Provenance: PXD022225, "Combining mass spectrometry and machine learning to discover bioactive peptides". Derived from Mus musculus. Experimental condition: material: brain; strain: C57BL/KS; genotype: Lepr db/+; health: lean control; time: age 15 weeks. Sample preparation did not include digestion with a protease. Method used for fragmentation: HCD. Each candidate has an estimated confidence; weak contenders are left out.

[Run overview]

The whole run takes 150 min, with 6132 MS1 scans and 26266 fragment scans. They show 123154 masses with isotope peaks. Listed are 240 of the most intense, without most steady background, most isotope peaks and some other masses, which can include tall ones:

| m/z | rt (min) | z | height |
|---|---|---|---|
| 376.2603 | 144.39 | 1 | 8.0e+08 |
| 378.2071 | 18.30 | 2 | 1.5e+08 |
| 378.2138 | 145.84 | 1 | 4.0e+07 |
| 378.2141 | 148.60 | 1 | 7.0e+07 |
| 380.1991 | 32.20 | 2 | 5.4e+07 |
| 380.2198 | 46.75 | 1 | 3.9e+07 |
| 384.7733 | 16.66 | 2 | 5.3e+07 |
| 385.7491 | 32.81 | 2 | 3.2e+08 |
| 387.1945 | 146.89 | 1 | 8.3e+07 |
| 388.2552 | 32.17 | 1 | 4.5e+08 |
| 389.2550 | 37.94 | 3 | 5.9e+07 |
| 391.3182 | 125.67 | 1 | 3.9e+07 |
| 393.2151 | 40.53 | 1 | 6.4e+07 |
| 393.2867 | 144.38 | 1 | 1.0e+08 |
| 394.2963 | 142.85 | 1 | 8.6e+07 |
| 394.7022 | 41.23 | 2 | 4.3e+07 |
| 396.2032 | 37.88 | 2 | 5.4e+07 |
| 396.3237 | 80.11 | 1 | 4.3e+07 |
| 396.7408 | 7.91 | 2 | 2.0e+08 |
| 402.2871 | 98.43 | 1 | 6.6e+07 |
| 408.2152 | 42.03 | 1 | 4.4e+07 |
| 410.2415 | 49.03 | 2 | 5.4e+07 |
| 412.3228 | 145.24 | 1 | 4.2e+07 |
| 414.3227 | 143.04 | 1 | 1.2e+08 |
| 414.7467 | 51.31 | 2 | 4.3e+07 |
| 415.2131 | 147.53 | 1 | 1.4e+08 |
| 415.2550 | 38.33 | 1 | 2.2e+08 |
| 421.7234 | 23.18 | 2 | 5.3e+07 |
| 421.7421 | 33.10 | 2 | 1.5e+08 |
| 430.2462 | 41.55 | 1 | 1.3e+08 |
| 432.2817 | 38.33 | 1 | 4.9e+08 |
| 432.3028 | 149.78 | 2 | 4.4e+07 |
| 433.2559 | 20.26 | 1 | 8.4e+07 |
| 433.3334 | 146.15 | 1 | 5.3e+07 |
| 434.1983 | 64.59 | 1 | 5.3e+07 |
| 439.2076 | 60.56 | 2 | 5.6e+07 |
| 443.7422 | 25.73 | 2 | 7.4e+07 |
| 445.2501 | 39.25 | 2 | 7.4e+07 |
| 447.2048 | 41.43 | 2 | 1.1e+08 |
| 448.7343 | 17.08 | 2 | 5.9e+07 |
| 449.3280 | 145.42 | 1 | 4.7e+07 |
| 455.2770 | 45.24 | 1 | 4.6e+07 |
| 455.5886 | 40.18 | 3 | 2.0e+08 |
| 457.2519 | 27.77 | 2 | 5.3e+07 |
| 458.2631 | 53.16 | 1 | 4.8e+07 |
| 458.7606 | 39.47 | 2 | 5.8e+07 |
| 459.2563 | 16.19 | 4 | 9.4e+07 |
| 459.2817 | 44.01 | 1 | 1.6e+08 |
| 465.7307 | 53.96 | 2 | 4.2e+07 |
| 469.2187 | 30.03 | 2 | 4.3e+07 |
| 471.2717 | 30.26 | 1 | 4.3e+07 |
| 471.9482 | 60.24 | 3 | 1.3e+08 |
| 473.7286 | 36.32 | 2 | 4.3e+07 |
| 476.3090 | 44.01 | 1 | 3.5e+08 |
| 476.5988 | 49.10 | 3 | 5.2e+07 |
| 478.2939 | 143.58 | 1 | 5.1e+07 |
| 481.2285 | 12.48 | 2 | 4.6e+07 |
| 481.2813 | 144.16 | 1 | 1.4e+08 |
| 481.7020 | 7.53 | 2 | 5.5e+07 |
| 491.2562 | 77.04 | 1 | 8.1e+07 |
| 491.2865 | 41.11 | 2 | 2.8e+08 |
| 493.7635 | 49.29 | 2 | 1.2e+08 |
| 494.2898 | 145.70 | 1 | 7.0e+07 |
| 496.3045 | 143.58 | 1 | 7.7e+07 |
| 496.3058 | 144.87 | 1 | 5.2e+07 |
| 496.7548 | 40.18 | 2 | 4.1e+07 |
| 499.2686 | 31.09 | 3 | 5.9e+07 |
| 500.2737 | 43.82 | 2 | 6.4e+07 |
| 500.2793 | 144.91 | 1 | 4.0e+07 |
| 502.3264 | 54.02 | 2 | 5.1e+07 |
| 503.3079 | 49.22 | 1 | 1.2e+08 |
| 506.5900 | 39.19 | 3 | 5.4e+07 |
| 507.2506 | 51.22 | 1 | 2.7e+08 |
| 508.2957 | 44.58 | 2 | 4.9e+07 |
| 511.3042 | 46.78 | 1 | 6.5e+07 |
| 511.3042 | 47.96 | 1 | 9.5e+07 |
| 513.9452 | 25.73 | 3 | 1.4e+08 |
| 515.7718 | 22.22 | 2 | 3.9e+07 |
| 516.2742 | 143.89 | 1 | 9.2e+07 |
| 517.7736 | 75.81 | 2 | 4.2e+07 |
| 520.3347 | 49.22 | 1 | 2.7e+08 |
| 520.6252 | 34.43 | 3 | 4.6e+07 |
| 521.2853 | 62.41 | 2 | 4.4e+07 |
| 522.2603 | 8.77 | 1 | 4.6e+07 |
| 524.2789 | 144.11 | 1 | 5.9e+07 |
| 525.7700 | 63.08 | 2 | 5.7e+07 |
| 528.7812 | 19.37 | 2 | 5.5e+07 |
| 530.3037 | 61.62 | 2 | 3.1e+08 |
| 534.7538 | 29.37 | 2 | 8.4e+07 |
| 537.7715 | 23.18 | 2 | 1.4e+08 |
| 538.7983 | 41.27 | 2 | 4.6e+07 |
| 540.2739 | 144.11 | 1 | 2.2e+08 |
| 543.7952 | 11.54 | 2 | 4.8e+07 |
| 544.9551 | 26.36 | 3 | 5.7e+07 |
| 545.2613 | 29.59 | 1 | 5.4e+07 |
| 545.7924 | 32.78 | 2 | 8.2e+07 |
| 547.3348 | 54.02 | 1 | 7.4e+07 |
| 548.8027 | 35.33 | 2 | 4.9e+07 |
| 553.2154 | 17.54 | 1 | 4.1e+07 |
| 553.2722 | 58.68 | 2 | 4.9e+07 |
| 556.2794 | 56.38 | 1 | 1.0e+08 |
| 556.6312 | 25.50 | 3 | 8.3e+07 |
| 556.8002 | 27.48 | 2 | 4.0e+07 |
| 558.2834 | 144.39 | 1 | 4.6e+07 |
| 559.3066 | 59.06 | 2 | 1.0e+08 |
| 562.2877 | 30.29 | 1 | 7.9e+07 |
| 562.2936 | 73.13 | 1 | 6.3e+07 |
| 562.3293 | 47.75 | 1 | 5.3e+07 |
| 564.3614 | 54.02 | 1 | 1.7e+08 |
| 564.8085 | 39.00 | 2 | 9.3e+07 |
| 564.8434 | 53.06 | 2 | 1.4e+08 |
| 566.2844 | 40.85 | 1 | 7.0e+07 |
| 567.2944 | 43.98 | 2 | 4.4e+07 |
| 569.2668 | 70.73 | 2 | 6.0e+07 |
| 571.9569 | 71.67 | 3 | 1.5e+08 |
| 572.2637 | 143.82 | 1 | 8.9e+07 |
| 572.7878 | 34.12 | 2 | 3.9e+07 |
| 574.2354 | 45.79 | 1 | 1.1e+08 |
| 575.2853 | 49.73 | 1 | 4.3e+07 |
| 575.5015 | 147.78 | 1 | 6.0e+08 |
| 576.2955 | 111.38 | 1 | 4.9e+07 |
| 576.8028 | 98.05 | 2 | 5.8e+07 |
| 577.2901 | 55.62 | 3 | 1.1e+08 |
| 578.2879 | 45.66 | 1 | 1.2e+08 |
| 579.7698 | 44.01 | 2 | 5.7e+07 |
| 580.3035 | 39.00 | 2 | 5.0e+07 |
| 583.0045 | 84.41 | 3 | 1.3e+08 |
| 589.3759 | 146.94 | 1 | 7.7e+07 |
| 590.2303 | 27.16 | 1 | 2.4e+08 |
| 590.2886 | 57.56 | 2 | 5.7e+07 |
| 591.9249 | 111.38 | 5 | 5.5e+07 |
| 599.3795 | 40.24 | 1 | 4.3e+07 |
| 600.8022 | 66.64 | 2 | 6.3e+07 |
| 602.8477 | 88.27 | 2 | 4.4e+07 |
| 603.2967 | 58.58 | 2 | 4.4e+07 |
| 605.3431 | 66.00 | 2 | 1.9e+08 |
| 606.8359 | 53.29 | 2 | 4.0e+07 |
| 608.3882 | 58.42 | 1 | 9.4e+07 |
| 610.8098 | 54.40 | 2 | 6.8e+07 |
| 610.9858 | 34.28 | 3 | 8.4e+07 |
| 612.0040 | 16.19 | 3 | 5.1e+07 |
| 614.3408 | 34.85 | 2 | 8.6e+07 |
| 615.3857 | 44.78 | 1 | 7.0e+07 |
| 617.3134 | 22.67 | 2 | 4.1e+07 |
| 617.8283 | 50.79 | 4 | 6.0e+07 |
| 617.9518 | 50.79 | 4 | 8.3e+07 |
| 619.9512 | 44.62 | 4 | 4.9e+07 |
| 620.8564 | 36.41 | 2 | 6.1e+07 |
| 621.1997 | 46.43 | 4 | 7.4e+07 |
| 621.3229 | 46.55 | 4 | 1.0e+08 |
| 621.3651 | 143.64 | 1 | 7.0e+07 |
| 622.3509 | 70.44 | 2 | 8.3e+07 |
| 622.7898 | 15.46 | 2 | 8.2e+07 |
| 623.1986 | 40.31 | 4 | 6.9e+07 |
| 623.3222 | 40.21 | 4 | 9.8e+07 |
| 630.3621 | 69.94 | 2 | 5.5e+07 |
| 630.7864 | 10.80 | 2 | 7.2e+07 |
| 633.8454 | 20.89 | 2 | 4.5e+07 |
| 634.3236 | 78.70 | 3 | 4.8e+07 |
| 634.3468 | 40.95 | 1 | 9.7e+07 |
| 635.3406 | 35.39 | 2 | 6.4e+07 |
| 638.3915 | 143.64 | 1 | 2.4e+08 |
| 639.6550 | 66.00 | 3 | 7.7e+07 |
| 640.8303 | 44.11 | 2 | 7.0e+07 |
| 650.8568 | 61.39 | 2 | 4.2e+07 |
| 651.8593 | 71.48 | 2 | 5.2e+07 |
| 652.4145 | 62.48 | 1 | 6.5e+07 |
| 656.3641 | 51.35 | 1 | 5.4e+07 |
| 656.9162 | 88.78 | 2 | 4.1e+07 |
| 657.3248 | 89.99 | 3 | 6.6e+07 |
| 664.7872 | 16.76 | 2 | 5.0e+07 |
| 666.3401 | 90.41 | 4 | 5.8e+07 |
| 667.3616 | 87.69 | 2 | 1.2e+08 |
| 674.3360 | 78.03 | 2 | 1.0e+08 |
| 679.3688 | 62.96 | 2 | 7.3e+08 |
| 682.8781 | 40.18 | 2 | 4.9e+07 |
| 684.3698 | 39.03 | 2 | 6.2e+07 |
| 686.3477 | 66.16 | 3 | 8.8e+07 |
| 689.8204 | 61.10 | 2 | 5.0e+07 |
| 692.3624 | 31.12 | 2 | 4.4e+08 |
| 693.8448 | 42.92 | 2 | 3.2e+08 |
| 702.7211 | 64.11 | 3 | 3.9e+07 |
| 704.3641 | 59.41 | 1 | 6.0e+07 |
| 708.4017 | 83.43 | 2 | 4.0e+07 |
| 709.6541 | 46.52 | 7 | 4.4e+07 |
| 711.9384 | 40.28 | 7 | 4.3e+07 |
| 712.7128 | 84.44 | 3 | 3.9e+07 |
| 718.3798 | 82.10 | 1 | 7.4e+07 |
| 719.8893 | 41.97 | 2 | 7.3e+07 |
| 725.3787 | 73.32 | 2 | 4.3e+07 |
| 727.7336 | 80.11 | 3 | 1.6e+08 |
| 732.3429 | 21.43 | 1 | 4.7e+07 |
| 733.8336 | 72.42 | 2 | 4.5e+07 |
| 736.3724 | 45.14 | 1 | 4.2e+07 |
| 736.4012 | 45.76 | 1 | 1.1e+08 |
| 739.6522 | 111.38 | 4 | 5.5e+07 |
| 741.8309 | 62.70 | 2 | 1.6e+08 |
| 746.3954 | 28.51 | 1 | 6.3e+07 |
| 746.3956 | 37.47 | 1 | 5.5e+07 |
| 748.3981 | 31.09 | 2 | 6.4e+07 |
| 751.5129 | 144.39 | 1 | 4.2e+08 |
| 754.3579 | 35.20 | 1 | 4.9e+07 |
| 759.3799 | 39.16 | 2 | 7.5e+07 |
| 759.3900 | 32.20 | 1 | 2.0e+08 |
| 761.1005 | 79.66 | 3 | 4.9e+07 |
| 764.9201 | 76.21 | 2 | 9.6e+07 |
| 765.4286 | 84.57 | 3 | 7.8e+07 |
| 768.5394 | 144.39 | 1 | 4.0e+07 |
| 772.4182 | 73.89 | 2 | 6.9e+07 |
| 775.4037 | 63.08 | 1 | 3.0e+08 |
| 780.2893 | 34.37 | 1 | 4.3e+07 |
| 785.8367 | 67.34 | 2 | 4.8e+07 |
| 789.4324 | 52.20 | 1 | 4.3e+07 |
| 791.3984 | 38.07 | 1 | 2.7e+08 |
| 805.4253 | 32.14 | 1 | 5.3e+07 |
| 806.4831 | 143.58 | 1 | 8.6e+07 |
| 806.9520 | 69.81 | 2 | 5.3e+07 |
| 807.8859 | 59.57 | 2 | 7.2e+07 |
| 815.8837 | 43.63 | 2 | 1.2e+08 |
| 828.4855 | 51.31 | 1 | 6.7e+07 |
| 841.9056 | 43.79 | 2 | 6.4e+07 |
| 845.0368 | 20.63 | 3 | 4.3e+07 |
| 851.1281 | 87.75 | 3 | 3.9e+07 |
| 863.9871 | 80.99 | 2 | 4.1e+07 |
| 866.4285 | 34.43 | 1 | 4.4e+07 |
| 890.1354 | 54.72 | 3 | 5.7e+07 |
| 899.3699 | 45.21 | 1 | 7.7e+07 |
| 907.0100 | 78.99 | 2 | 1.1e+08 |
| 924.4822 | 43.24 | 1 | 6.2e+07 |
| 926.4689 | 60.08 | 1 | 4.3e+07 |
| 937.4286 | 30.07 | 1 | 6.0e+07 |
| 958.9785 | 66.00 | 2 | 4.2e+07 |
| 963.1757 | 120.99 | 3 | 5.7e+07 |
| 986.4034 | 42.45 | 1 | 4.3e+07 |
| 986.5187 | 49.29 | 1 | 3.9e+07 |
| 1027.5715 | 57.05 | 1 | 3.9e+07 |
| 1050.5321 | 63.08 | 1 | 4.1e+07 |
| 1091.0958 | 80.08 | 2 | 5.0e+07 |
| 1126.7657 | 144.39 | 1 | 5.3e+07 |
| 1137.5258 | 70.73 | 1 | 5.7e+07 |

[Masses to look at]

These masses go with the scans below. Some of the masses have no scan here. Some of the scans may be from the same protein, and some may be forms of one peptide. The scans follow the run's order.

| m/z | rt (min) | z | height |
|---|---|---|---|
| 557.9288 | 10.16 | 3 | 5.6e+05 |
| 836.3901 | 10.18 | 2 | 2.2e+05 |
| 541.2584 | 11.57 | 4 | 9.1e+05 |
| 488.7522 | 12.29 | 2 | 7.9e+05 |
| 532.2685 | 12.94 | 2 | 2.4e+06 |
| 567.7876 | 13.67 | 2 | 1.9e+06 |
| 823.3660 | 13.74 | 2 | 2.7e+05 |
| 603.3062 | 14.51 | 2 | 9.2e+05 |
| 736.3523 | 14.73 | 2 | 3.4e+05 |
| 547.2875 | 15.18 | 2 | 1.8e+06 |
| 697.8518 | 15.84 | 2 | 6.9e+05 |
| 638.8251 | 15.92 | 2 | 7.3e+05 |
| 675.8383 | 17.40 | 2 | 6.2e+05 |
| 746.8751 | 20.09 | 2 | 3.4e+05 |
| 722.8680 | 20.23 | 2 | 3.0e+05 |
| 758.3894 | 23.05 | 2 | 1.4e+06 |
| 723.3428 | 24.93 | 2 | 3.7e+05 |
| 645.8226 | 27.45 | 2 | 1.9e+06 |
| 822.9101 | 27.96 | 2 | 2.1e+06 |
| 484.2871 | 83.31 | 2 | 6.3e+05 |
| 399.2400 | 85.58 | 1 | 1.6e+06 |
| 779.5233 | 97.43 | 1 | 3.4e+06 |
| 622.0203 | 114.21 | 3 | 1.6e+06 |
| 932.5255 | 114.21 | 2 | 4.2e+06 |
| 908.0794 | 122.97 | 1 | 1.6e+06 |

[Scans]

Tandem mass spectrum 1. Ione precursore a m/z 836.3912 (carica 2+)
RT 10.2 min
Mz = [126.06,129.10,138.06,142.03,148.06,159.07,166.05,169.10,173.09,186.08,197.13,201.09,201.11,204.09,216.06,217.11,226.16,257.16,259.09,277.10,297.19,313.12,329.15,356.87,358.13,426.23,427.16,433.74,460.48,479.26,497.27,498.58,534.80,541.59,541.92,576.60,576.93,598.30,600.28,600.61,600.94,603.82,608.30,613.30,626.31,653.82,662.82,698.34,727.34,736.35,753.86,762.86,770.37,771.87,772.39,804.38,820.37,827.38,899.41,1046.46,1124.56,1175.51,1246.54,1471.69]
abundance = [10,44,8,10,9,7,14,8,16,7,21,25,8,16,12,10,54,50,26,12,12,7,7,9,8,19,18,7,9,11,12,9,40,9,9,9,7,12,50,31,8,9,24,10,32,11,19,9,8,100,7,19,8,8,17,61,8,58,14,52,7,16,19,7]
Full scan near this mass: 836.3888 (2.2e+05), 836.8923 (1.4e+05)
Annotation: y_1 = 148.06, y_2 = 277.10, y_8 = 820.37, y_10 = 1046.46, y_11 = 1175.51, y_12 = 1246.54, y_14 = 1471.69, y_14++ = 736.35, y_15++ = 771.87, b_2 = 201.09, b_4 = 426.23, b_5 = 497.27, b_6 = 626.31, b_13++ = 662.82, b_14++ = 698.34, b_15++ = 762.86, y_2-H2O = 259.09, y_14-H2O++ = 727.34, b_5-H2O = 479.26, b_6-H2O = 608.30, b_13-H2O++ = 653.82, b_15-H2O++ = 753.86, a_2 = 173.09, prec-H2O++ = 827.38, internal AP = 169.10, internal PK = 226.16, internal APK = 297.19, internal EGAA = 329.15
Likeliest peptide: EAPKAEPEKSEGAAEE
Conf.: 99%
Source protein: Brain acid soluble protein 1 (Basp1, Q91XV3)

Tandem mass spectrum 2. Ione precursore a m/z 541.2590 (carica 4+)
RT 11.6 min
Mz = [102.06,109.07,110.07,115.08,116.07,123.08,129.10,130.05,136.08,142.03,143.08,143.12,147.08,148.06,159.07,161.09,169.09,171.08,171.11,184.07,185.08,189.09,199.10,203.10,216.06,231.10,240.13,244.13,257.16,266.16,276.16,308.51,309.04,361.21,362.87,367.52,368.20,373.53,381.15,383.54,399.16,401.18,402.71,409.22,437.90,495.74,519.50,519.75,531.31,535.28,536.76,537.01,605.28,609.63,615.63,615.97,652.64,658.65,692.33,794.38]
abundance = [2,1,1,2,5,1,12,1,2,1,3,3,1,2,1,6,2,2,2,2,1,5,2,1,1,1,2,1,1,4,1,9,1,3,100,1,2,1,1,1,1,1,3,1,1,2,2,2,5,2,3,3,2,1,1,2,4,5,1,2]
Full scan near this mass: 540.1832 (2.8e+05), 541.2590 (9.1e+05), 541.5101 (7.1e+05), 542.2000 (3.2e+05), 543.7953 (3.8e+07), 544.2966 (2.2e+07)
Annotation: y_1 = 148.06, y_2 = 276.16, y_3++ = 203.10, y_5 = 605.28, y_7++ = 402.71, y_9++ = 495.74, y_15++ = 794.38, y_17+++ = 615.63, y_18+++ = 658.65, y_19+++ = 692.33, y_19++++ = 519.50, b_2 = 189.09, y_1-H2O = 130.05, b_2-H2O = 171.08, a_2 = 161.09, prec-H2O++++ = 536.76, prec-NH3++++ = 537.01, imm E = 102.06, y_19++++ iso1 = 519.75, y_17+++ iso1 = 615.97
Likeliest peptide: STEEKPKDAADGEAKAEEKE
Conf.: 99%
Source protein: Brain acid soluble protein 1 (Basp1, Q91XV3)

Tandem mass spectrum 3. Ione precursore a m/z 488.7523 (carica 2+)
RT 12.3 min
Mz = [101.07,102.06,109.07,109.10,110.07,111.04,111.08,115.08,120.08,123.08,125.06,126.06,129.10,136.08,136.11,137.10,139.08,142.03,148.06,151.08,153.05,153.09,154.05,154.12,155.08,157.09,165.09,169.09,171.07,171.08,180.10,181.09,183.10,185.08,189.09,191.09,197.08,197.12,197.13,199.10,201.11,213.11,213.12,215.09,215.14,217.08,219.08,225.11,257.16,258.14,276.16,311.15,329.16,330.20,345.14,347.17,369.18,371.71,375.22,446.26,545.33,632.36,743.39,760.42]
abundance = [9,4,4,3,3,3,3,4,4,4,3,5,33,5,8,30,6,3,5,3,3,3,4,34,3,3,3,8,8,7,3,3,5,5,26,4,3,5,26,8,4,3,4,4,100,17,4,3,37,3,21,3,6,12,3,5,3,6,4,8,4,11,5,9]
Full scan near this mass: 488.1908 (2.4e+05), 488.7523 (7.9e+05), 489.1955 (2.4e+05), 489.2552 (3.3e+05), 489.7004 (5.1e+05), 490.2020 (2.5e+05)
Annotation: y_1 = 148.06, y_2 = 276.16, y_3 = 375.22, y_4 = 446.26, y_5 = 545.33, y_6 = 632.36, y_7 = 760.42, b_2 = 217.08, b_3 = 345.14, y_2-H2O = 258.14, y_7-NH3 = 743.39, y_7-H2O++ = 371.71, a_2 = 189.09, imm Q = 101.07, imm E = 102.06
Likeliest peptide: SEQSVAVKE
Conf.: 99%
Source protein: Brain acid soluble protein 1 (Basp1, Q91XV3)

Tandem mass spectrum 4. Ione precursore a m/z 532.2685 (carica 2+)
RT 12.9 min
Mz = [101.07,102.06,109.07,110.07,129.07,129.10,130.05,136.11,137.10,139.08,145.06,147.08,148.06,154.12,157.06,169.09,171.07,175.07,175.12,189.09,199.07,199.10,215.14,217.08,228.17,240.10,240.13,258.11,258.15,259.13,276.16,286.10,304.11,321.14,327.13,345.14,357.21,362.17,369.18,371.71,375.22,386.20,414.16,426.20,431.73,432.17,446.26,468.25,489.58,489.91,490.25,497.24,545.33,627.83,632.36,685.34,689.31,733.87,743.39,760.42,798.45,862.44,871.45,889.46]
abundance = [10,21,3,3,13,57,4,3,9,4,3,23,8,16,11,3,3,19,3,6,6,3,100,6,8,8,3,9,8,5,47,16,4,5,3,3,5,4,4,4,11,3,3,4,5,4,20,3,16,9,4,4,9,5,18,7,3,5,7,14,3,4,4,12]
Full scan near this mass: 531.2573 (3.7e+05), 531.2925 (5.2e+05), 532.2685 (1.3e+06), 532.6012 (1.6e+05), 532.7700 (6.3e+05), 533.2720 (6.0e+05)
Compared with scan 3, this peptide measures about 87.03 Da heavier. Recurring here: scan 3's y_1, y_2, y_3, y_4, y_5, y_6 and y_7. Shifted by that mass: that scan's b_2 to 304.11 (b_3 here), b_3 to 432.17 (b_4 here).
Annotation: y_1 = 148.06, y_2 = 276.16, y_3 = 375.22, y_4 = 446.26, y_5 = 545.33, y_6 = 632.36, y_7 = 760.42, y_8 = 889.46, b_2 = 175.07, b_3 = 304.11, b_4 = 432.17, b_7 = 689.31, y_1-H2O = 130.05, y_2-H2O = 258.15, y_2-NH3 = 259.13, y_3-H2O = 357.21, y_7-NH3 = 743.39, y_7-H2O++ = 371.71, y_8-H2O = 871.45, b_2-H2O = 157.06, b_3-H2O = 286.10, b_4-H2O = 414.16, a_2 = 147.08, internal SEQ-H2O = 327.13, internal SEQ = 345.14, internal QSVA = 386.20, imm Q = 101.07, imm E = 102.06
Likeliest peptide: SSEQSVAVKE
Conf.: 99%
Source protein: Brain acid soluble protein 1 (Basp1, Q91XV3)

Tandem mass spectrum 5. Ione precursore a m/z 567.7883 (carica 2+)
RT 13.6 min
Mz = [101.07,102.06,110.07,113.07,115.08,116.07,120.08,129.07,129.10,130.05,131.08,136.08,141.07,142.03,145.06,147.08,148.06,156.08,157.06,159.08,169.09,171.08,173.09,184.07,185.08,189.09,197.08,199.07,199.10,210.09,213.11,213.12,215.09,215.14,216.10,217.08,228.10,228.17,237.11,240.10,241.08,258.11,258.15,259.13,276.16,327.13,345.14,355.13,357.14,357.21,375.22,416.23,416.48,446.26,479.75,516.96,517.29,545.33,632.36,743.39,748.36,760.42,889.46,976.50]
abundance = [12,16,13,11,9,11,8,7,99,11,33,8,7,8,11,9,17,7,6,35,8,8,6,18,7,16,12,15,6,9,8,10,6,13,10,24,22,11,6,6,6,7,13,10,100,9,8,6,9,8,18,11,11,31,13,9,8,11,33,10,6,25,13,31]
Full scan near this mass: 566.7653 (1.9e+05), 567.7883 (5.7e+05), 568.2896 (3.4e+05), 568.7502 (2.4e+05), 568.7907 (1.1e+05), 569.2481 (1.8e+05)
Compared with scan 4, this peptide measures about 71.04 Da heavier. Shared peaks include scan 4's y_1, y_2, y_3, y_4, y_5, y_6, y_7 and y_8.
Annotation: y_1 = 148.06, y_2 = 276.16, y_3 = 375.22, y_4 = 446.26, y_5 = 545.33, y_6 = 632.36, y_7 = 760.42, y_8 = 889.46, y_9 = 976.50, b_2 = 159.08, y_1-H2O = 130.05, y_2-H2O = 258.15, y_2-NH3 = 259.13, y_3-H2O = 357.21, y_7-NH3 = 743.39, y_9-H2O++ = 479.75, b_2-H2O = 141.07, b_3-H2O = 228.10, b_4-H2O = 357.14, a_2 = 131.08, internal SE-CO = 189.09, internal SE-H2O = 199.07, internal QS = 216.10, internal SE = 217.08, internal VK = 228.17, internal EQ-H2O = 240.10, internal EQ = 258.11, internal SEQ-H2O = 327.13, internal SEQ = 345.14, imm Q = 101.07, imm E = 102.06
Likeliest peptide: ASSEQSVAVKE
Conf.: 99%
Source protein: Brain acid soluble protein 1 (Basp1, Q91XV3)

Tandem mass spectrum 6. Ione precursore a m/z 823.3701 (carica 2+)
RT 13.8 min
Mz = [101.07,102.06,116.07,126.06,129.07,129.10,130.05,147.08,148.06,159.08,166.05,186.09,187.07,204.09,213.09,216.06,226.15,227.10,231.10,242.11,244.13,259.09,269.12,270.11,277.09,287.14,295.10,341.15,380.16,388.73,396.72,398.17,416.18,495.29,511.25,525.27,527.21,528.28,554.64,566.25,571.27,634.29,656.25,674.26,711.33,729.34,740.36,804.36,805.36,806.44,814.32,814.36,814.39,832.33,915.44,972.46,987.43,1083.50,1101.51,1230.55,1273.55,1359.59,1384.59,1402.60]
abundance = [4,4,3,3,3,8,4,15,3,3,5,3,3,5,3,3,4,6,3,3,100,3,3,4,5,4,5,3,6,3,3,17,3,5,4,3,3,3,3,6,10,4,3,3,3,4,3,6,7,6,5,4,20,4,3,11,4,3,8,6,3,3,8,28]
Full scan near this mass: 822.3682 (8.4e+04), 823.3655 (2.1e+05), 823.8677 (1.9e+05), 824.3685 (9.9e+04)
Annotation: y_1 = 147.08, y_2 = 244.13, y_7 = 814.39, y_8 = 915.44, y_9 = 972.46, y_10 = 1101.51, y_11 = 1230.55, y_12 = 1359.59, b_2 = 129.07, b_3 = 186.09, b_4 = 287.14, b_5 = 416.18, b_7 = 674.26, b_9 = 832.33, b_13 = 1273.55, b_14 = 1402.60, y_1-NH3 = 130.05, y_2-NH3 = 227.10, y_10-H2O = 1083.50, b_4-H2O = 269.12, b_5-H2O = 398.17, b_6-H2O = 527.21, b_7-H2O = 656.25, b_9-H2O = 814.32, b_14-H2O = 1384.59, a_2 = 101.07, prec-H2O++ = 814.36, internal GT = 159.08, internal EG = 187.07, internal TE-H2O = 213.09, internal PK = 226.15, internal TE = 231.10, internal EE = 259.09, internal PKESE = 571.27, imm E = 102.06
Likeliest peptide: GAGTEEEGTPKESEPQ
Conf.: 99%
Source protein: Brain acid soluble protein 1 (Basp1, Q91XV3)

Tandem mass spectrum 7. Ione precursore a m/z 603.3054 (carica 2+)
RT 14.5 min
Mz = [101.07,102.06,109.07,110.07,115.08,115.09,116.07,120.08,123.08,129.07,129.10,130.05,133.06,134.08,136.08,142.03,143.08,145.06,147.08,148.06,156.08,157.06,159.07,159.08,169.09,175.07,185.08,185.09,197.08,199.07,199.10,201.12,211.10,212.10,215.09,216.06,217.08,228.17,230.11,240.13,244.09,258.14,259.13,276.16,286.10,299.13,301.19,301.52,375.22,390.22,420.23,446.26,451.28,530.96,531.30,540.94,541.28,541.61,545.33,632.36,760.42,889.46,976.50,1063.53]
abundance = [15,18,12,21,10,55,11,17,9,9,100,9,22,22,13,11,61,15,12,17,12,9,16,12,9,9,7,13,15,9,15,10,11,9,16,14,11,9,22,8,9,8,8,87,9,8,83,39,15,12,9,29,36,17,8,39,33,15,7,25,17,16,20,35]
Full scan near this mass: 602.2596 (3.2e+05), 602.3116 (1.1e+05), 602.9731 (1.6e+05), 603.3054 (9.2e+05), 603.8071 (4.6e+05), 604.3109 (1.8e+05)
Compared with scan 5, this peptide measures about 71.03 Da heavier. Shared peaks include scan 5's y_2, y_3, y_4, y_5, y_6, y_7, y_8 and y_9. Moved by the same mass: scan 5's b_2 to 230.11 (b_3 here).
Annotation: y_1 = 148.06, y_2 = 276.16, y_3 = 375.22, y_4 = 446.26, y_5 = 545.33, y_6 = 632.36, y_7 = 760.42, y_8 = 889.46, y_9 = 976.50, y_10 = 1063.53, b_2 = 143.08, b_3 = 230.11, y_1-H2O = 130.05, y_2-H2O = 258.14, y_2-NH3 = 259.13, b_3-H2O = 212.10, b_4-H2O = 299.13, a_2 = 115.09, imm Q = 101.07, imm E = 102.06
Likeliest peptide: AASSEQSVAVKE
Conf.: 99%
Source protein: Brain acid soluble protein 1 (Basp1, Q91XV3)

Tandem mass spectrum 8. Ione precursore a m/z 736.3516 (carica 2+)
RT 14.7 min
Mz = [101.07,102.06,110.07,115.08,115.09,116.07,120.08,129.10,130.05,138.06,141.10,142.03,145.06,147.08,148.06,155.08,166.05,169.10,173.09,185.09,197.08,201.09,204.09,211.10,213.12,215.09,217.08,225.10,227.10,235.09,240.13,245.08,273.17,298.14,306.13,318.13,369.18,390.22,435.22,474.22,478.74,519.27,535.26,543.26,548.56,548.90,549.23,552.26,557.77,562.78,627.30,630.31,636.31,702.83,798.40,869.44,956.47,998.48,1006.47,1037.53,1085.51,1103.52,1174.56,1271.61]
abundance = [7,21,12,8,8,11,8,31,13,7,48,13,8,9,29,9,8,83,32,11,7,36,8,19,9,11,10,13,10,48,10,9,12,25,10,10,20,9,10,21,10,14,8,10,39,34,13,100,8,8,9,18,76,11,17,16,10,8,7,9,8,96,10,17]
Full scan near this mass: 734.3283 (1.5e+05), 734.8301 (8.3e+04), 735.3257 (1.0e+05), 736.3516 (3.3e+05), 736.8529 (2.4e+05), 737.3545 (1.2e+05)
Annotation: y_1 = 148.06, y_2 = 235.09, y_3 = 306.13, y_5 = 474.22, y_10 = 1006.47, y_11 = 1103.52, y_11++ = 552.26, y_12 = 1174.56, y_13 = 1271.61, y_13++ = 636.31, b_2 = 201.09, b_3 = 298.14, b_4 = 369.18, b_10 = 998.48, y_1-H2O = 130.05, y_2-H2O = 217.08, y_11-H2O = 1085.51, y_11-H2O++ = 543.26, y_13-H2O++ = 627.30, a_2 = 173.09, internal PA-CO = 141.10, internal PA = 169.10, internal PS = 185.09, internal EP = 227.10, internal PAA = 240.13, internal PSSKET = 630.31, imm E = 102.06
Likeliest peptide: AEPAPSSKETPAASE
Conf.: 98%
Source protein: Brain acid soluble protein 1 (Basp1, Q91XV3)

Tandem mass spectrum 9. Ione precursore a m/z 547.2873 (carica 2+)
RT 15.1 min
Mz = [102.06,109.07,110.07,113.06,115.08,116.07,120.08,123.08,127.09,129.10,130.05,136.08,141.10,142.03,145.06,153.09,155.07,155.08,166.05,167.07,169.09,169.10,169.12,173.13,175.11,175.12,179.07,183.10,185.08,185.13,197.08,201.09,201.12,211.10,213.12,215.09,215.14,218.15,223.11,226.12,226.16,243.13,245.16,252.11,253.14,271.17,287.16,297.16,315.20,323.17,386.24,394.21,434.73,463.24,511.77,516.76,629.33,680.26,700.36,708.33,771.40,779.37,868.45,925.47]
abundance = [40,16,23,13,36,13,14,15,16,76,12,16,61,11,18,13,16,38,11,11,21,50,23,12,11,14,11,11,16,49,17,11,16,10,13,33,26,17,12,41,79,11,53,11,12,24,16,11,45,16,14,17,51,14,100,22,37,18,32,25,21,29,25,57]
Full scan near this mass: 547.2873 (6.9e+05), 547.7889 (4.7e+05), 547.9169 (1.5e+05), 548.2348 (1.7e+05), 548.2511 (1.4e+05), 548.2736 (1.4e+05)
Annotation: y_2 = 218.15, y_3 = 315.20, y_4 = 386.24, y_7 = 629.33, y_8 = 700.36, y_9 = 771.40, y_10 = 868.45, y_10++ = 434.73, y_11 = 925.47, y_11++ = 463.24, y_12++ = 511.77, b_2 = 169.10, b_3 = 226.12, b_4 = 323.17, b_5 = 394.21, b_9 = 708.33, b_10 = 779.37, y_2-NH3 = 201.12, a_2 = 141.10, internal PG-CO = 127.09, internal PG = 155.08, internal EA = 201.09, internal PK = 226.16, internal GPAA = 297.16, imm E = 102.06
Likeliest peptide: APGPAAGGEAPKA
Conf.: 99%
Source protein: Brain acid soluble protein 1 (Basp1, Q91XV3)

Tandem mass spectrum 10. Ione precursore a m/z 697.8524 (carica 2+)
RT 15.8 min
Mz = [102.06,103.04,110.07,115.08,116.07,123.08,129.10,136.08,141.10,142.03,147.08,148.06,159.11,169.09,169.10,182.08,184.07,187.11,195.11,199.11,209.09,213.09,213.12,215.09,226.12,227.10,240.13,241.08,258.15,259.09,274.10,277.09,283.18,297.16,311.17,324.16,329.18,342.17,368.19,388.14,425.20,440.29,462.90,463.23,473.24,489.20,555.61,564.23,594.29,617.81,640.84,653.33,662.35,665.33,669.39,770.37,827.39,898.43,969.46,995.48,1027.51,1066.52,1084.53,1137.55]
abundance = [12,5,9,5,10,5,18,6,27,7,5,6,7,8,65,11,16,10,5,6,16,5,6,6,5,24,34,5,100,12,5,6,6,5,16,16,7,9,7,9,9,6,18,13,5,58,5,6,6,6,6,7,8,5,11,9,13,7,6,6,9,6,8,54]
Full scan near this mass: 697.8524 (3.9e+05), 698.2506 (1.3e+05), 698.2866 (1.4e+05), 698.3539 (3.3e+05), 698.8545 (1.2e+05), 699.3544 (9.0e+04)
Annotation: y_3 = 258.15, y_4 = 329.18, y_11 = 1027.51, y_12 = 1084.53, b_2 = 169.10, b_3 = 240.13, b_4 = 311.17, b_5 = 368.19, b_7 = 594.29, b_8 = 665.33, b_11 = 995.48, b_12 = 1066.52, b_13 = 1137.55, b_14++ = 617.81, b_15++ = 653.33, a_2 = 141.10, a_4 = 283.18, internal PE-CO = 199.11, internal PE-H2O = 209.09, internal AGP = 226.12, internal PE = 227.10, internal SDA = 274.10, internal AAGP = 297.16, imm E = 102.06
Likeliest peptide: PAAAGPEAKSDAAPAA
Conf.: 99%
Source protein: Brain acid soluble protein 1 (Basp1, Q91XV3)

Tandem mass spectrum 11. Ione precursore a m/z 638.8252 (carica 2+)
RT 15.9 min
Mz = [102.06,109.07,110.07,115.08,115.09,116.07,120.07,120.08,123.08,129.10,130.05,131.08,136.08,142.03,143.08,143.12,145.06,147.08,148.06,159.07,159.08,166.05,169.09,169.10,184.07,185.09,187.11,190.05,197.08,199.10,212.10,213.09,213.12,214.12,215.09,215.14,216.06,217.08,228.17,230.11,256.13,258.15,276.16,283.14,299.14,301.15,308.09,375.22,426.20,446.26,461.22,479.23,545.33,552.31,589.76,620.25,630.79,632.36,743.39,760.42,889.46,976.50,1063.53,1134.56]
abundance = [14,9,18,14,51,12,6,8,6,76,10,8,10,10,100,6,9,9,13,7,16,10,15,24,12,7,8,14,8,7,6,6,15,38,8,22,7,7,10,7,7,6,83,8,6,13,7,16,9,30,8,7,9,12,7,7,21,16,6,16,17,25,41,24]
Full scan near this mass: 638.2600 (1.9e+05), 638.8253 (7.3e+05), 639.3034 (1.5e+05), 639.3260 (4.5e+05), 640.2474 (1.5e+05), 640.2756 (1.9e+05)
Against scan 7, the neutral mass is about 71.04 Da heavier. The peaks in common include scan 7's y_3, y_4, y_5, y_6, y_7, y_8, y_9 and y_10. Shifted by that mass: scan 7's b_3 to 301.15 (b_4 here).
Annotation: y_1 = 148.06, y_2 = 276.16, y_3 = 375.22, y_4 = 446.26, y_5 = 545.33, y_6 = 632.36, y_7 = 760.42, y_8 = 889.46, y_9 = 976.50, y_10 = 1063.53, y_11 = 1134.56, b_2 = 143.08, b_3 = 214.12, b_4 = 301.15, y_1-H2O = 130.05, y_2-H2O = 258.15, y_7-NH3 = 743.39, b_4-H2O = 283.14, a_2 = 115.09, internal AS-CO = 131.08, internal AS = 159.08, internal SV-H2O = 169.10, internal SV = 187.11, internal AAS-H2O = 212.10, internal SE = 217.08, internal VK = 228.17, internal AAS = 230.11, imm E = 102.06
Likeliest peptide: AAASSEQSVAVKE
Conf.: 99%
Source protein: Brain acid soluble protein 1 (Basp1, Q91XV3)

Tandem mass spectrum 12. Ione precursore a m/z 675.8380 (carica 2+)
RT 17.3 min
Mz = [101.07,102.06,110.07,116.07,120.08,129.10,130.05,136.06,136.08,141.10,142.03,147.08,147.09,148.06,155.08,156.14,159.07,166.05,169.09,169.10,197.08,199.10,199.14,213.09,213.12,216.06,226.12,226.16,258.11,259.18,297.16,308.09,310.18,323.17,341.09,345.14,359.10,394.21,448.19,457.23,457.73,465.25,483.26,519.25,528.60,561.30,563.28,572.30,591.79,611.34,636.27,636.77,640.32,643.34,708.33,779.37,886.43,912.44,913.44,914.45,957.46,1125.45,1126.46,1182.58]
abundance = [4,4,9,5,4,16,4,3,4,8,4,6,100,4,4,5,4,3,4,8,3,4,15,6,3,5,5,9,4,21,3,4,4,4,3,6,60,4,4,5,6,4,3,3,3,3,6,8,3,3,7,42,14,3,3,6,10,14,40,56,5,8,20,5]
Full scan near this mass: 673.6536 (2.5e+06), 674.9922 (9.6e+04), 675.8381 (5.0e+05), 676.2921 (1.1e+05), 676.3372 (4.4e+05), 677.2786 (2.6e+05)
Compared with scan 9, the neutral mass is about 257.10 Da heavier. Shared peaks include that scan's b_2, b_3, b_4, b_5, b_9 and b_10. Shifted by that mass, divided by the ion's charge: scan 9's y_3 to 572.30 (y_6 here), y_4 to 643.34 (y_7 here), y_7 to 886.43 (y_10 here), y_8 to 957.46 (y_11 here), y_10++ to 563.28 (y_13++ here).
Annotation: y_6 = 572.30, y_7 = 643.34, y_10 = 886.43, y_11 = 957.46, y_13++ = 563.28, y_14 = 1182.58, y_14++ = 591.79, y_15++ = 640.32, b_2 = 169.10, b_3 = 226.12, b_4 = 323.17, b_5 = 394.21, b_6 = 465.25, b_9 = 708.33, b_10 = 779.37, y_3-H2O = 258.11, a_2 = 141.10, imm E = 102.06
Likeliest peptide: APGPAAGGEAPKAGEA
Conf.: 98%
Source protein: Brain acid soluble protein 1 (Basp1, Q91XV3)

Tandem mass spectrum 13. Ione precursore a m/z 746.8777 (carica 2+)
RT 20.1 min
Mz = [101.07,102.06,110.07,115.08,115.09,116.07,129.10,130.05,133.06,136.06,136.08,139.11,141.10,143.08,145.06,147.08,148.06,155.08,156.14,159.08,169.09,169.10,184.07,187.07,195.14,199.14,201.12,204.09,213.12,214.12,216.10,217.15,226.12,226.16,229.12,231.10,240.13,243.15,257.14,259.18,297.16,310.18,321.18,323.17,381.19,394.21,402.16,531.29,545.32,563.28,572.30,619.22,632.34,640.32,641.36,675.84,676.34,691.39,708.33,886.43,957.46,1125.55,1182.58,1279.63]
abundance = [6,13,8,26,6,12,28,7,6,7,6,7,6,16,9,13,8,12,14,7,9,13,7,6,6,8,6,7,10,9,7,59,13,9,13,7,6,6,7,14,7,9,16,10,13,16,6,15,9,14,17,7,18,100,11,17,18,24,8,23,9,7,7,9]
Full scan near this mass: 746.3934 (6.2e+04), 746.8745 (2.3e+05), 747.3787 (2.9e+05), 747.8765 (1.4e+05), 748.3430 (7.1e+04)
Against scan 12, the neutral mass is about 142.08 Da heavier. The peaks in common include scan 12's y_6, y_10, y_11, y_13++, y_14 and y_15++.
Annotation: y_6 = 572.30, y_10 = 886.43, y_11 = 957.46, y_13 = 1125.55, y_13++ = 563.28, y_14 = 1182.58, y_15 = 1279.63, y_15++ = 640.32, y_16++ = 675.84, b_2 = 143.08, b_3 = 214.12, a_2 = 115.09, internal APG = 226.12, internal AAP = 240.13, internal AAPG = 297.16, internal APGP = 323.17, internal PGPAA = 394.21, imm E = 102.06, y_16++ iso1 = 676.34
Likeliest peptide: AAAPGPAAGGEAPKAGEA
Conf.: 90%
Source protein: Brain acid soluble protein 1 (Basp1, Q91XV3)

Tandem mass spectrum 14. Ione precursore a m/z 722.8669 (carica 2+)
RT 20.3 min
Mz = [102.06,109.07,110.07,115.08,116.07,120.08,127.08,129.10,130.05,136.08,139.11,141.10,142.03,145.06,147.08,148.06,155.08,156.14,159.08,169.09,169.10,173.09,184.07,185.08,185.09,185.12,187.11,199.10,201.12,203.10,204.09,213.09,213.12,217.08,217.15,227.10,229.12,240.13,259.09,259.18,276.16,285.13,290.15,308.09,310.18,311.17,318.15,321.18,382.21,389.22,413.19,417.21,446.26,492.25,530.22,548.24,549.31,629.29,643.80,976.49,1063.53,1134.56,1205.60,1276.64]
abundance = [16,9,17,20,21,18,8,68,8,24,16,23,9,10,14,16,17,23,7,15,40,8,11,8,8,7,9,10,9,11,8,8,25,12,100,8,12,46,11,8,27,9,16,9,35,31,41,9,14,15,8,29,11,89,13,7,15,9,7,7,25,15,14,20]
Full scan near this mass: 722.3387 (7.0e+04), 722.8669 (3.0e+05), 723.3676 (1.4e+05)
Relative to scan 11, the neutral mass is about 168.08 Da heavier. Shared peaks include that scan's y_1, y_2, y_4, y_9, y_10 and y_11. Shifted by that mass: scan 11's b_2 to 311.17 (b_4 here), b_3 to 382.21 (b_5 here).
Annotation: y_1 = 148.06, y_2 = 276.16, y_4 = 446.26, y_9 = 976.49, y_10 = 1063.53, y_11 = 1134.56, y_12 = 1205.60, y_13 = 1276.64, b_2 = 169.10, b_3 = 240.13, b_4 = 311.17, b_5 = 382.21, y_1-H2O = 130.05, a_2 = 141.10, imm E = 102.06
Likeliest peptide: PAAAASSEQSVAVKE
Conf.: 90%
Source protein: Brain acid soluble protein 1 (Basp1, Q91XV3)

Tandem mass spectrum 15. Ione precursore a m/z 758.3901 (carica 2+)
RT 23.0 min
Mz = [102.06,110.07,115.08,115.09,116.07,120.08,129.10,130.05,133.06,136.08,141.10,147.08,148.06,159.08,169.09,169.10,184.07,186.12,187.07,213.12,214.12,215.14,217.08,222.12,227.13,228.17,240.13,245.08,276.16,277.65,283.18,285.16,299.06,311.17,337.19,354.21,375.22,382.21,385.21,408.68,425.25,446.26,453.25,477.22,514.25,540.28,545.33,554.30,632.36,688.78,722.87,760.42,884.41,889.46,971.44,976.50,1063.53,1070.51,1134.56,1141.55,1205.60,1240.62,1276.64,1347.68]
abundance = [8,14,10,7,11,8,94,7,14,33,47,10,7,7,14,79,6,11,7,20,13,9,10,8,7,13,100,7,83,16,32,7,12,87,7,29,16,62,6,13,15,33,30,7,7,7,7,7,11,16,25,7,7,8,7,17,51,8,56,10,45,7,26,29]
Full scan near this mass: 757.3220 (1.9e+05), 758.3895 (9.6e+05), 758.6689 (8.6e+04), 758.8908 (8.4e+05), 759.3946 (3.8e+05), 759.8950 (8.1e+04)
Relative to scan 14, this peptide measures about 71.05 Da heavier. Shared peaks include scan 14's y_1, y_2, y_4, y_9, y_10, y_11, y_12 and y_13. Moved by the same mass: scan 14's b_4 to 382.21 (b_5 here), b_5 to 453.25 (b_6 here).
Annotation: y_1 = 148.06, y_2 = 276.16, y_3 = 375.22, y_4 = 446.26, y_5 = 545.33, y_6 = 632.36, y_7 = 760.42, y_8 = 889.46, y_9 = 976.50, y_10 = 1063.53, y_11 = 1134.56, y_12 = 1205.60, y_13 = 1276.64, y_14 = 1347.68, y_15++ = 722.87, b_2 = 169.10, b_3 = 240.13, b_4 = 311.17, b_5 = 382.21, b_6 = 453.25, b_7 = 540.28, b_10 = 884.41, b_11 = 971.44, b_12 = 1070.51, b_13 = 1141.55, b_14 = 1240.62, y_1-H2O = 130.05, b_3-H2O = 222.12, a_2 = 141.10, a_4 = 283.18, a_5 = 354.21, a_6 = 425.25, internal AS = 159.08, internal AAA = 214.12, internal SE = 217.08, internal VK = 228.17, internal AAAA = 285.16, imm E = 102.06
Likeliest peptide: APAAAASSEQSVAVKE
Conf.: 99%
Source protein: Brain acid soluble protein 1 (Basp1, Q91XV3)

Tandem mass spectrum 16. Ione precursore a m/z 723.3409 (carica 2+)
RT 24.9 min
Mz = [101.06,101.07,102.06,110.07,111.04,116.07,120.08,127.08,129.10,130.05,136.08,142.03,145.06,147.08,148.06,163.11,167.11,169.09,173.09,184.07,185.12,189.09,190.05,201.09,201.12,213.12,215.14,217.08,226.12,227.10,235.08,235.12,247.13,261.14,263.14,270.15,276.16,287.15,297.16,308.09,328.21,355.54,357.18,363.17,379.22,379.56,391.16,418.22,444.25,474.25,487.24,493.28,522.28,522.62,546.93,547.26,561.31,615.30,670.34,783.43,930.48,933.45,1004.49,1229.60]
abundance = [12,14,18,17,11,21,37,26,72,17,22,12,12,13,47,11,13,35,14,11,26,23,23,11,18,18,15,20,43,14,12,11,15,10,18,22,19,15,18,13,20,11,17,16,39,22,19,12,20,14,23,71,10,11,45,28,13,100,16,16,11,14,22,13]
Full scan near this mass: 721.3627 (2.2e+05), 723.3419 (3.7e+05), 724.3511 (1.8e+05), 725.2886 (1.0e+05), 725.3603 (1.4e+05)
Annotation: y_1 = 148.06, y_2 = 276.16, y_9 = 933.45, y_10 = 1004.49, y_12 = 1229.60, y_12++ = 615.30, b_2 = 217.08, y_1-H2O = 130.05, y_4-NH3 = 487.24, a_2 = 189.09, internal PQA = 297.16, imm Q = 101.07, imm E = 102.06
Likeliest peptide: SEPQAAADATEVKE
Conf.: 90%
Source protein: Brain acid soluble protein 1 (Basp1, Q91XV3)

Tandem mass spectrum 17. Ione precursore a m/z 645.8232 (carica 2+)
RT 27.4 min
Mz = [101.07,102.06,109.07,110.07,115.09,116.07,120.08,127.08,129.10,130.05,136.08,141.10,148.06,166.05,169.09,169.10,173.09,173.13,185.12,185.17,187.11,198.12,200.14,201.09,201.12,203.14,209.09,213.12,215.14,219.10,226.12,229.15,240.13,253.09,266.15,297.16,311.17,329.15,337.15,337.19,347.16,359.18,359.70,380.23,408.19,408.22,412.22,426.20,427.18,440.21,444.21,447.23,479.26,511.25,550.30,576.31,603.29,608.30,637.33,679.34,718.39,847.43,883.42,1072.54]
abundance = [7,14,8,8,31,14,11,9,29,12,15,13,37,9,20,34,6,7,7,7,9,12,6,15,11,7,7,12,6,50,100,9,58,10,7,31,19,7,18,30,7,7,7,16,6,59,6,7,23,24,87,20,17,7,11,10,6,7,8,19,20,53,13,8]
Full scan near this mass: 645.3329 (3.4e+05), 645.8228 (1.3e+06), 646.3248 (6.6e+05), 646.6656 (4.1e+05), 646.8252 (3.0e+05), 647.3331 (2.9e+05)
Annotation: y_1 = 148.06, y_2 = 219.10, y_3 = 347.16, y_4 = 444.21, y_9 = 883.42, b_2 = 169.10, b_3 = 266.15, b_4 = 337.19, b_5 = 408.22, b_7 = 576.31, b_9 = 718.39, b_10 = 847.43, b_12 = 1072.54, y_1-H2O = 130.05, y_2-H2O = 201.09, y_3-H2O = 329.15, y_4-H2O = 426.20, y_4-NH3 = 427.18, a_2 = 141.10, a_5 = 380.23, internal PQ-CO = 198.12, internal PQ = 226.12, internal APA = 240.13, internal PQA = 297.16, internal APAA = 311.17, internal PAAAE = 440.21, internal PAAPAA = 479.26, imm Q = 101.07, imm E = 102.06
Likeliest peptide: PAPAAPAAAEPQAE
Conf.: 99%
Source protein: Brain acid soluble protein 1 (Basp1, Q91XV3)

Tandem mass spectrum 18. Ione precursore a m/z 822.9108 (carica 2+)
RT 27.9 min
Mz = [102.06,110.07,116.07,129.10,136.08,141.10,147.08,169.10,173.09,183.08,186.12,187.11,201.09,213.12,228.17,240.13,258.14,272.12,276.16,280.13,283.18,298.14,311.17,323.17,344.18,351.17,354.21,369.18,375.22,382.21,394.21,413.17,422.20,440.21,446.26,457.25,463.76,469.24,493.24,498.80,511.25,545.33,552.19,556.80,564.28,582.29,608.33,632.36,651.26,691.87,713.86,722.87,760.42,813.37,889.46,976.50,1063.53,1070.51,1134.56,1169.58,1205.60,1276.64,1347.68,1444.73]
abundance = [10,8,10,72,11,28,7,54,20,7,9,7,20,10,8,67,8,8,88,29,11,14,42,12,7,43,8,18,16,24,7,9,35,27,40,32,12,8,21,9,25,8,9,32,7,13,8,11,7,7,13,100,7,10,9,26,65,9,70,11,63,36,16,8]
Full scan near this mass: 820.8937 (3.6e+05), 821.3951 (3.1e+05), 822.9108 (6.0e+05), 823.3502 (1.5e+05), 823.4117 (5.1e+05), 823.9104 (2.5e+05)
Against scan 15, the neutral mass is about 129.04 Da heavier. The peaks in common include scan 15's y_8, y_9, y_10, y_11, y_12, y_13, y_14 and y_15++. Moved by the same mass: scan 15's b_2 to 298.14 (b_3 here), b_3 to 369.18 (b_4 here), b_4 to 440.21 (b_5 here), b_5 to 511.25 (b_6 here), b_6 to 582.29 (b_7 here).
Annotation: y_2 = 276.16, y_3 = 375.22, y_4 = 446.26, y_5 = 545.33, y_6 = 632.36, y_7 = 760.42, y_8 = 889.46, y_9 = 976.50, y_10 = 1063.53, y_11 = 1134.56, y_12 = 1205.60, y_13 = 1276.64, y_14 = 1347.68, y_15 = 1444.73, y_15++ = 722.87, b_2 = 201.09, b_3 = 298.14, b_4 = 369.18, b_5 = 440.21, b_6 = 511.25, b_7 = 582.29, y_2-H2O = 258.14, y_15-H2O++ = 713.86, b_2-H2O = 183.08, b_3-H2O = 280.13, b_4-H2O = 351.17, b_5-H2O = 422.20, b_6-H2O = 493.24, b_7-H2O = 564.28, a_1 = 102.06, a_2 = 173.09, internal AP-CO = 141.10, internal AP = 169.10, internal SV = 187.11, internal VK = 228.17, internal APA = 240.13, internal APAA = 311.17, internal PAAAA = 382.21, internal PAAAAS = 469.24
Likeliest peptide: EAPAAAASSEQSVAVKE
Conf.: 99%
Source protein: Brain acid soluble protein 1 (Basp1, Q91XV3)

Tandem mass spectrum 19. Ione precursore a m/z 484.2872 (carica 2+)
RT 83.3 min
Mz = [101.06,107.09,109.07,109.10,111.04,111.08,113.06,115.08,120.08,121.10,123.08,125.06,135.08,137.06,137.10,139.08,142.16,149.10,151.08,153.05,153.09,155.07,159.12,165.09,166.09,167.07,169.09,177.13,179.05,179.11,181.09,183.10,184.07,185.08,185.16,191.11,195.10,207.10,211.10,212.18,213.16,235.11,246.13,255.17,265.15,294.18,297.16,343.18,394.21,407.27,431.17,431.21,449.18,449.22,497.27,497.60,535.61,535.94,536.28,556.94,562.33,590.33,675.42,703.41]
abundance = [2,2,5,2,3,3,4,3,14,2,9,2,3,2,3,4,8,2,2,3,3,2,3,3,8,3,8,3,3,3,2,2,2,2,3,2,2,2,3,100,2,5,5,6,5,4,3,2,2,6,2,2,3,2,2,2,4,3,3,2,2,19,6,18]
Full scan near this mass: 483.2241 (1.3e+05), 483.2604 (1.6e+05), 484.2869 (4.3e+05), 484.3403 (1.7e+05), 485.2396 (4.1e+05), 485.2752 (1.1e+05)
Annotation: y_1 = 166.09, y_2 = 265.15, b_3 = 297.16, b_4 = 394.21, b_6 = 590.33, b_7 = 703.41, a_6 = 562.33, a_7 = 675.42, internal PPV = 294.18, internal PPVL = 407.27, imm F = 120.08
Likeliest peptide: PQAPPVLVF
Conf.: 85%
Source protein: Aspartate aminotransferase, cytoplasmic (Got1, P05201)

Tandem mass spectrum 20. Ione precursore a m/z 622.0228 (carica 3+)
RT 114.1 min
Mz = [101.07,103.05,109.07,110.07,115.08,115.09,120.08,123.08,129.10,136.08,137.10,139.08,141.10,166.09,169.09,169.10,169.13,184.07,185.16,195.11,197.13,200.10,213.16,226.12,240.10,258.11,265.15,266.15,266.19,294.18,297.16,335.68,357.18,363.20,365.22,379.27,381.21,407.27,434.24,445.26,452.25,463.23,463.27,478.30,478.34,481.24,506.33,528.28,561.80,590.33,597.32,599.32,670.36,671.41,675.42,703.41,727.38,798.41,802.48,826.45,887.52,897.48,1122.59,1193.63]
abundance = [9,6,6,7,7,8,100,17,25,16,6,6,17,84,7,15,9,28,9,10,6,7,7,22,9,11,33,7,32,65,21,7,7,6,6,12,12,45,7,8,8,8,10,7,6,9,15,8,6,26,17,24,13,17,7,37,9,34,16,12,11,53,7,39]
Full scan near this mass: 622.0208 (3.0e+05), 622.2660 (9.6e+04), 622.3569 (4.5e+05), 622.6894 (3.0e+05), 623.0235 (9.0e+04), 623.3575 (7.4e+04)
Compared with scan 19, the neutral mass is about 896.49 Da heavier. Recurring here: that scan's y_1 and y_2. Moved by the same mass: scan 19's b_3 to 1193.63 (b_12 here).
Annotation: y_1 = 166.09, y_2 = 265.15, y_6 = 671.41, b_2 = 169.10, b_3 = 266.15, b_5 = 452.25, b_6 = 599.32, b_7 = 670.36, b_8 = 798.41, b_9 = 897.48, b_11 = 1122.59, b_12 = 1193.63, b_5-H2O = 434.24, a_2 = 141.10, internal VP-CO = 169.13, internal VL-CO = 185.16, internal PP = 195.11, internal VP = 197.13, internal AQ = 200.10, internal VL = 213.16, internal PQ = 226.12, internal PPV = 294.18, internal PQA = 297.16, internal APPV = 365.22, internal PPSV = 381.21, internal PPVL = 407.27, internal PPVLV = 506.33, internal PPSVF = 528.28, internal PQAPPV = 590.33, imm Q = 101.07, imm F = 120.08
Likeliest peptide: APPSVFAQVPQAPPVLVF
Conf.: 99%
Source protein: Aspartate aminotransferase, cytoplasmic (Got1, P05201)

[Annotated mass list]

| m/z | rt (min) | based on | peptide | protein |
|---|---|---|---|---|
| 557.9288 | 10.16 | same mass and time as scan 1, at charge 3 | EAPKAEPEKSEGAAEE | Basp1 |
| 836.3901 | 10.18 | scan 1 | EAPKAEPEKSEGAAEE | Basp1 |
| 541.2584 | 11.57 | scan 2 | STEEKPKDAADGEAKAEEKE | Basp1 |
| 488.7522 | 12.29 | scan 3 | SEQSVAVKE | Basp1 |
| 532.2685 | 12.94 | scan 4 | SSEQSVAVKE | Basp1 |
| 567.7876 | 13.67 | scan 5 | ASSEQSVAVKE | Basp1 |
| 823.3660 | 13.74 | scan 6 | GAGTEEEGTPKESEPQ | Basp1 |
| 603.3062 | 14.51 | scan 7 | AASSEQSVAVKE | Basp1 |
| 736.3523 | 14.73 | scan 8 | AEPAPSSKETPAASE | Basp1 |
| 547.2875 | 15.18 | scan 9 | APGPAAGGEAPKA | Basp1 |
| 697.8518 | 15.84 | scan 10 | PAAAGPEAKSDAAPAA | Basp1 |
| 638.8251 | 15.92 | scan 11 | AAASSEQSVAVKE | Basp1 |
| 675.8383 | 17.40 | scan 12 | APGPAAGGEAPKAGEA | Basp1 |
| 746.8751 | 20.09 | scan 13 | AAAPGPAAGGEAPKAGEA | Basp1 |
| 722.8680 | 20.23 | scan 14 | PAAAASSEQSVAVKE | Basp1 |
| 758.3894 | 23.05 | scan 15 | APAAAASSEQSVAVKE | Basp1 |
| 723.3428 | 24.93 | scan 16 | SEPQAAADATEVKE | Basp1 |
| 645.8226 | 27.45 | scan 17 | PAPAAPAAAEPQAE | Basp1 |
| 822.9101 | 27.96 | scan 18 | EAPAAAASSEQSVAVKE | Basp1 |
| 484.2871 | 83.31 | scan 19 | PQAPPVLVF | Got1 |
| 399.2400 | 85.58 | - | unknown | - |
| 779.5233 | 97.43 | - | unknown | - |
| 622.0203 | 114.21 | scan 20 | APPSVFAQVPQAPPVLVF | Got1 |
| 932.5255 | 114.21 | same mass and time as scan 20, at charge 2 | APPSVFAQVPQAPPVLVF | Got1 |
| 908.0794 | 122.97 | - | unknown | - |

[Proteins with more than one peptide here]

- Scans 1, 2, 3, 4, 5, 6, 7, 8, 9, 10, 11, 12, 13, 14, 15, 16, 17 and 18: 18 peptides of Brain acid soluble protein 1 (Basp1, Q91XV3). These scans cover residues 28-73, 83-98, 110-127, 151-166, 174-188 and 197-226 of its 226 residues.
- Scans 19 and 20: 2 peptides of Aspartate aminotransferase, cytoplasmic (Got1, P05201). These scans cover residues 2-19 of its 413 residues.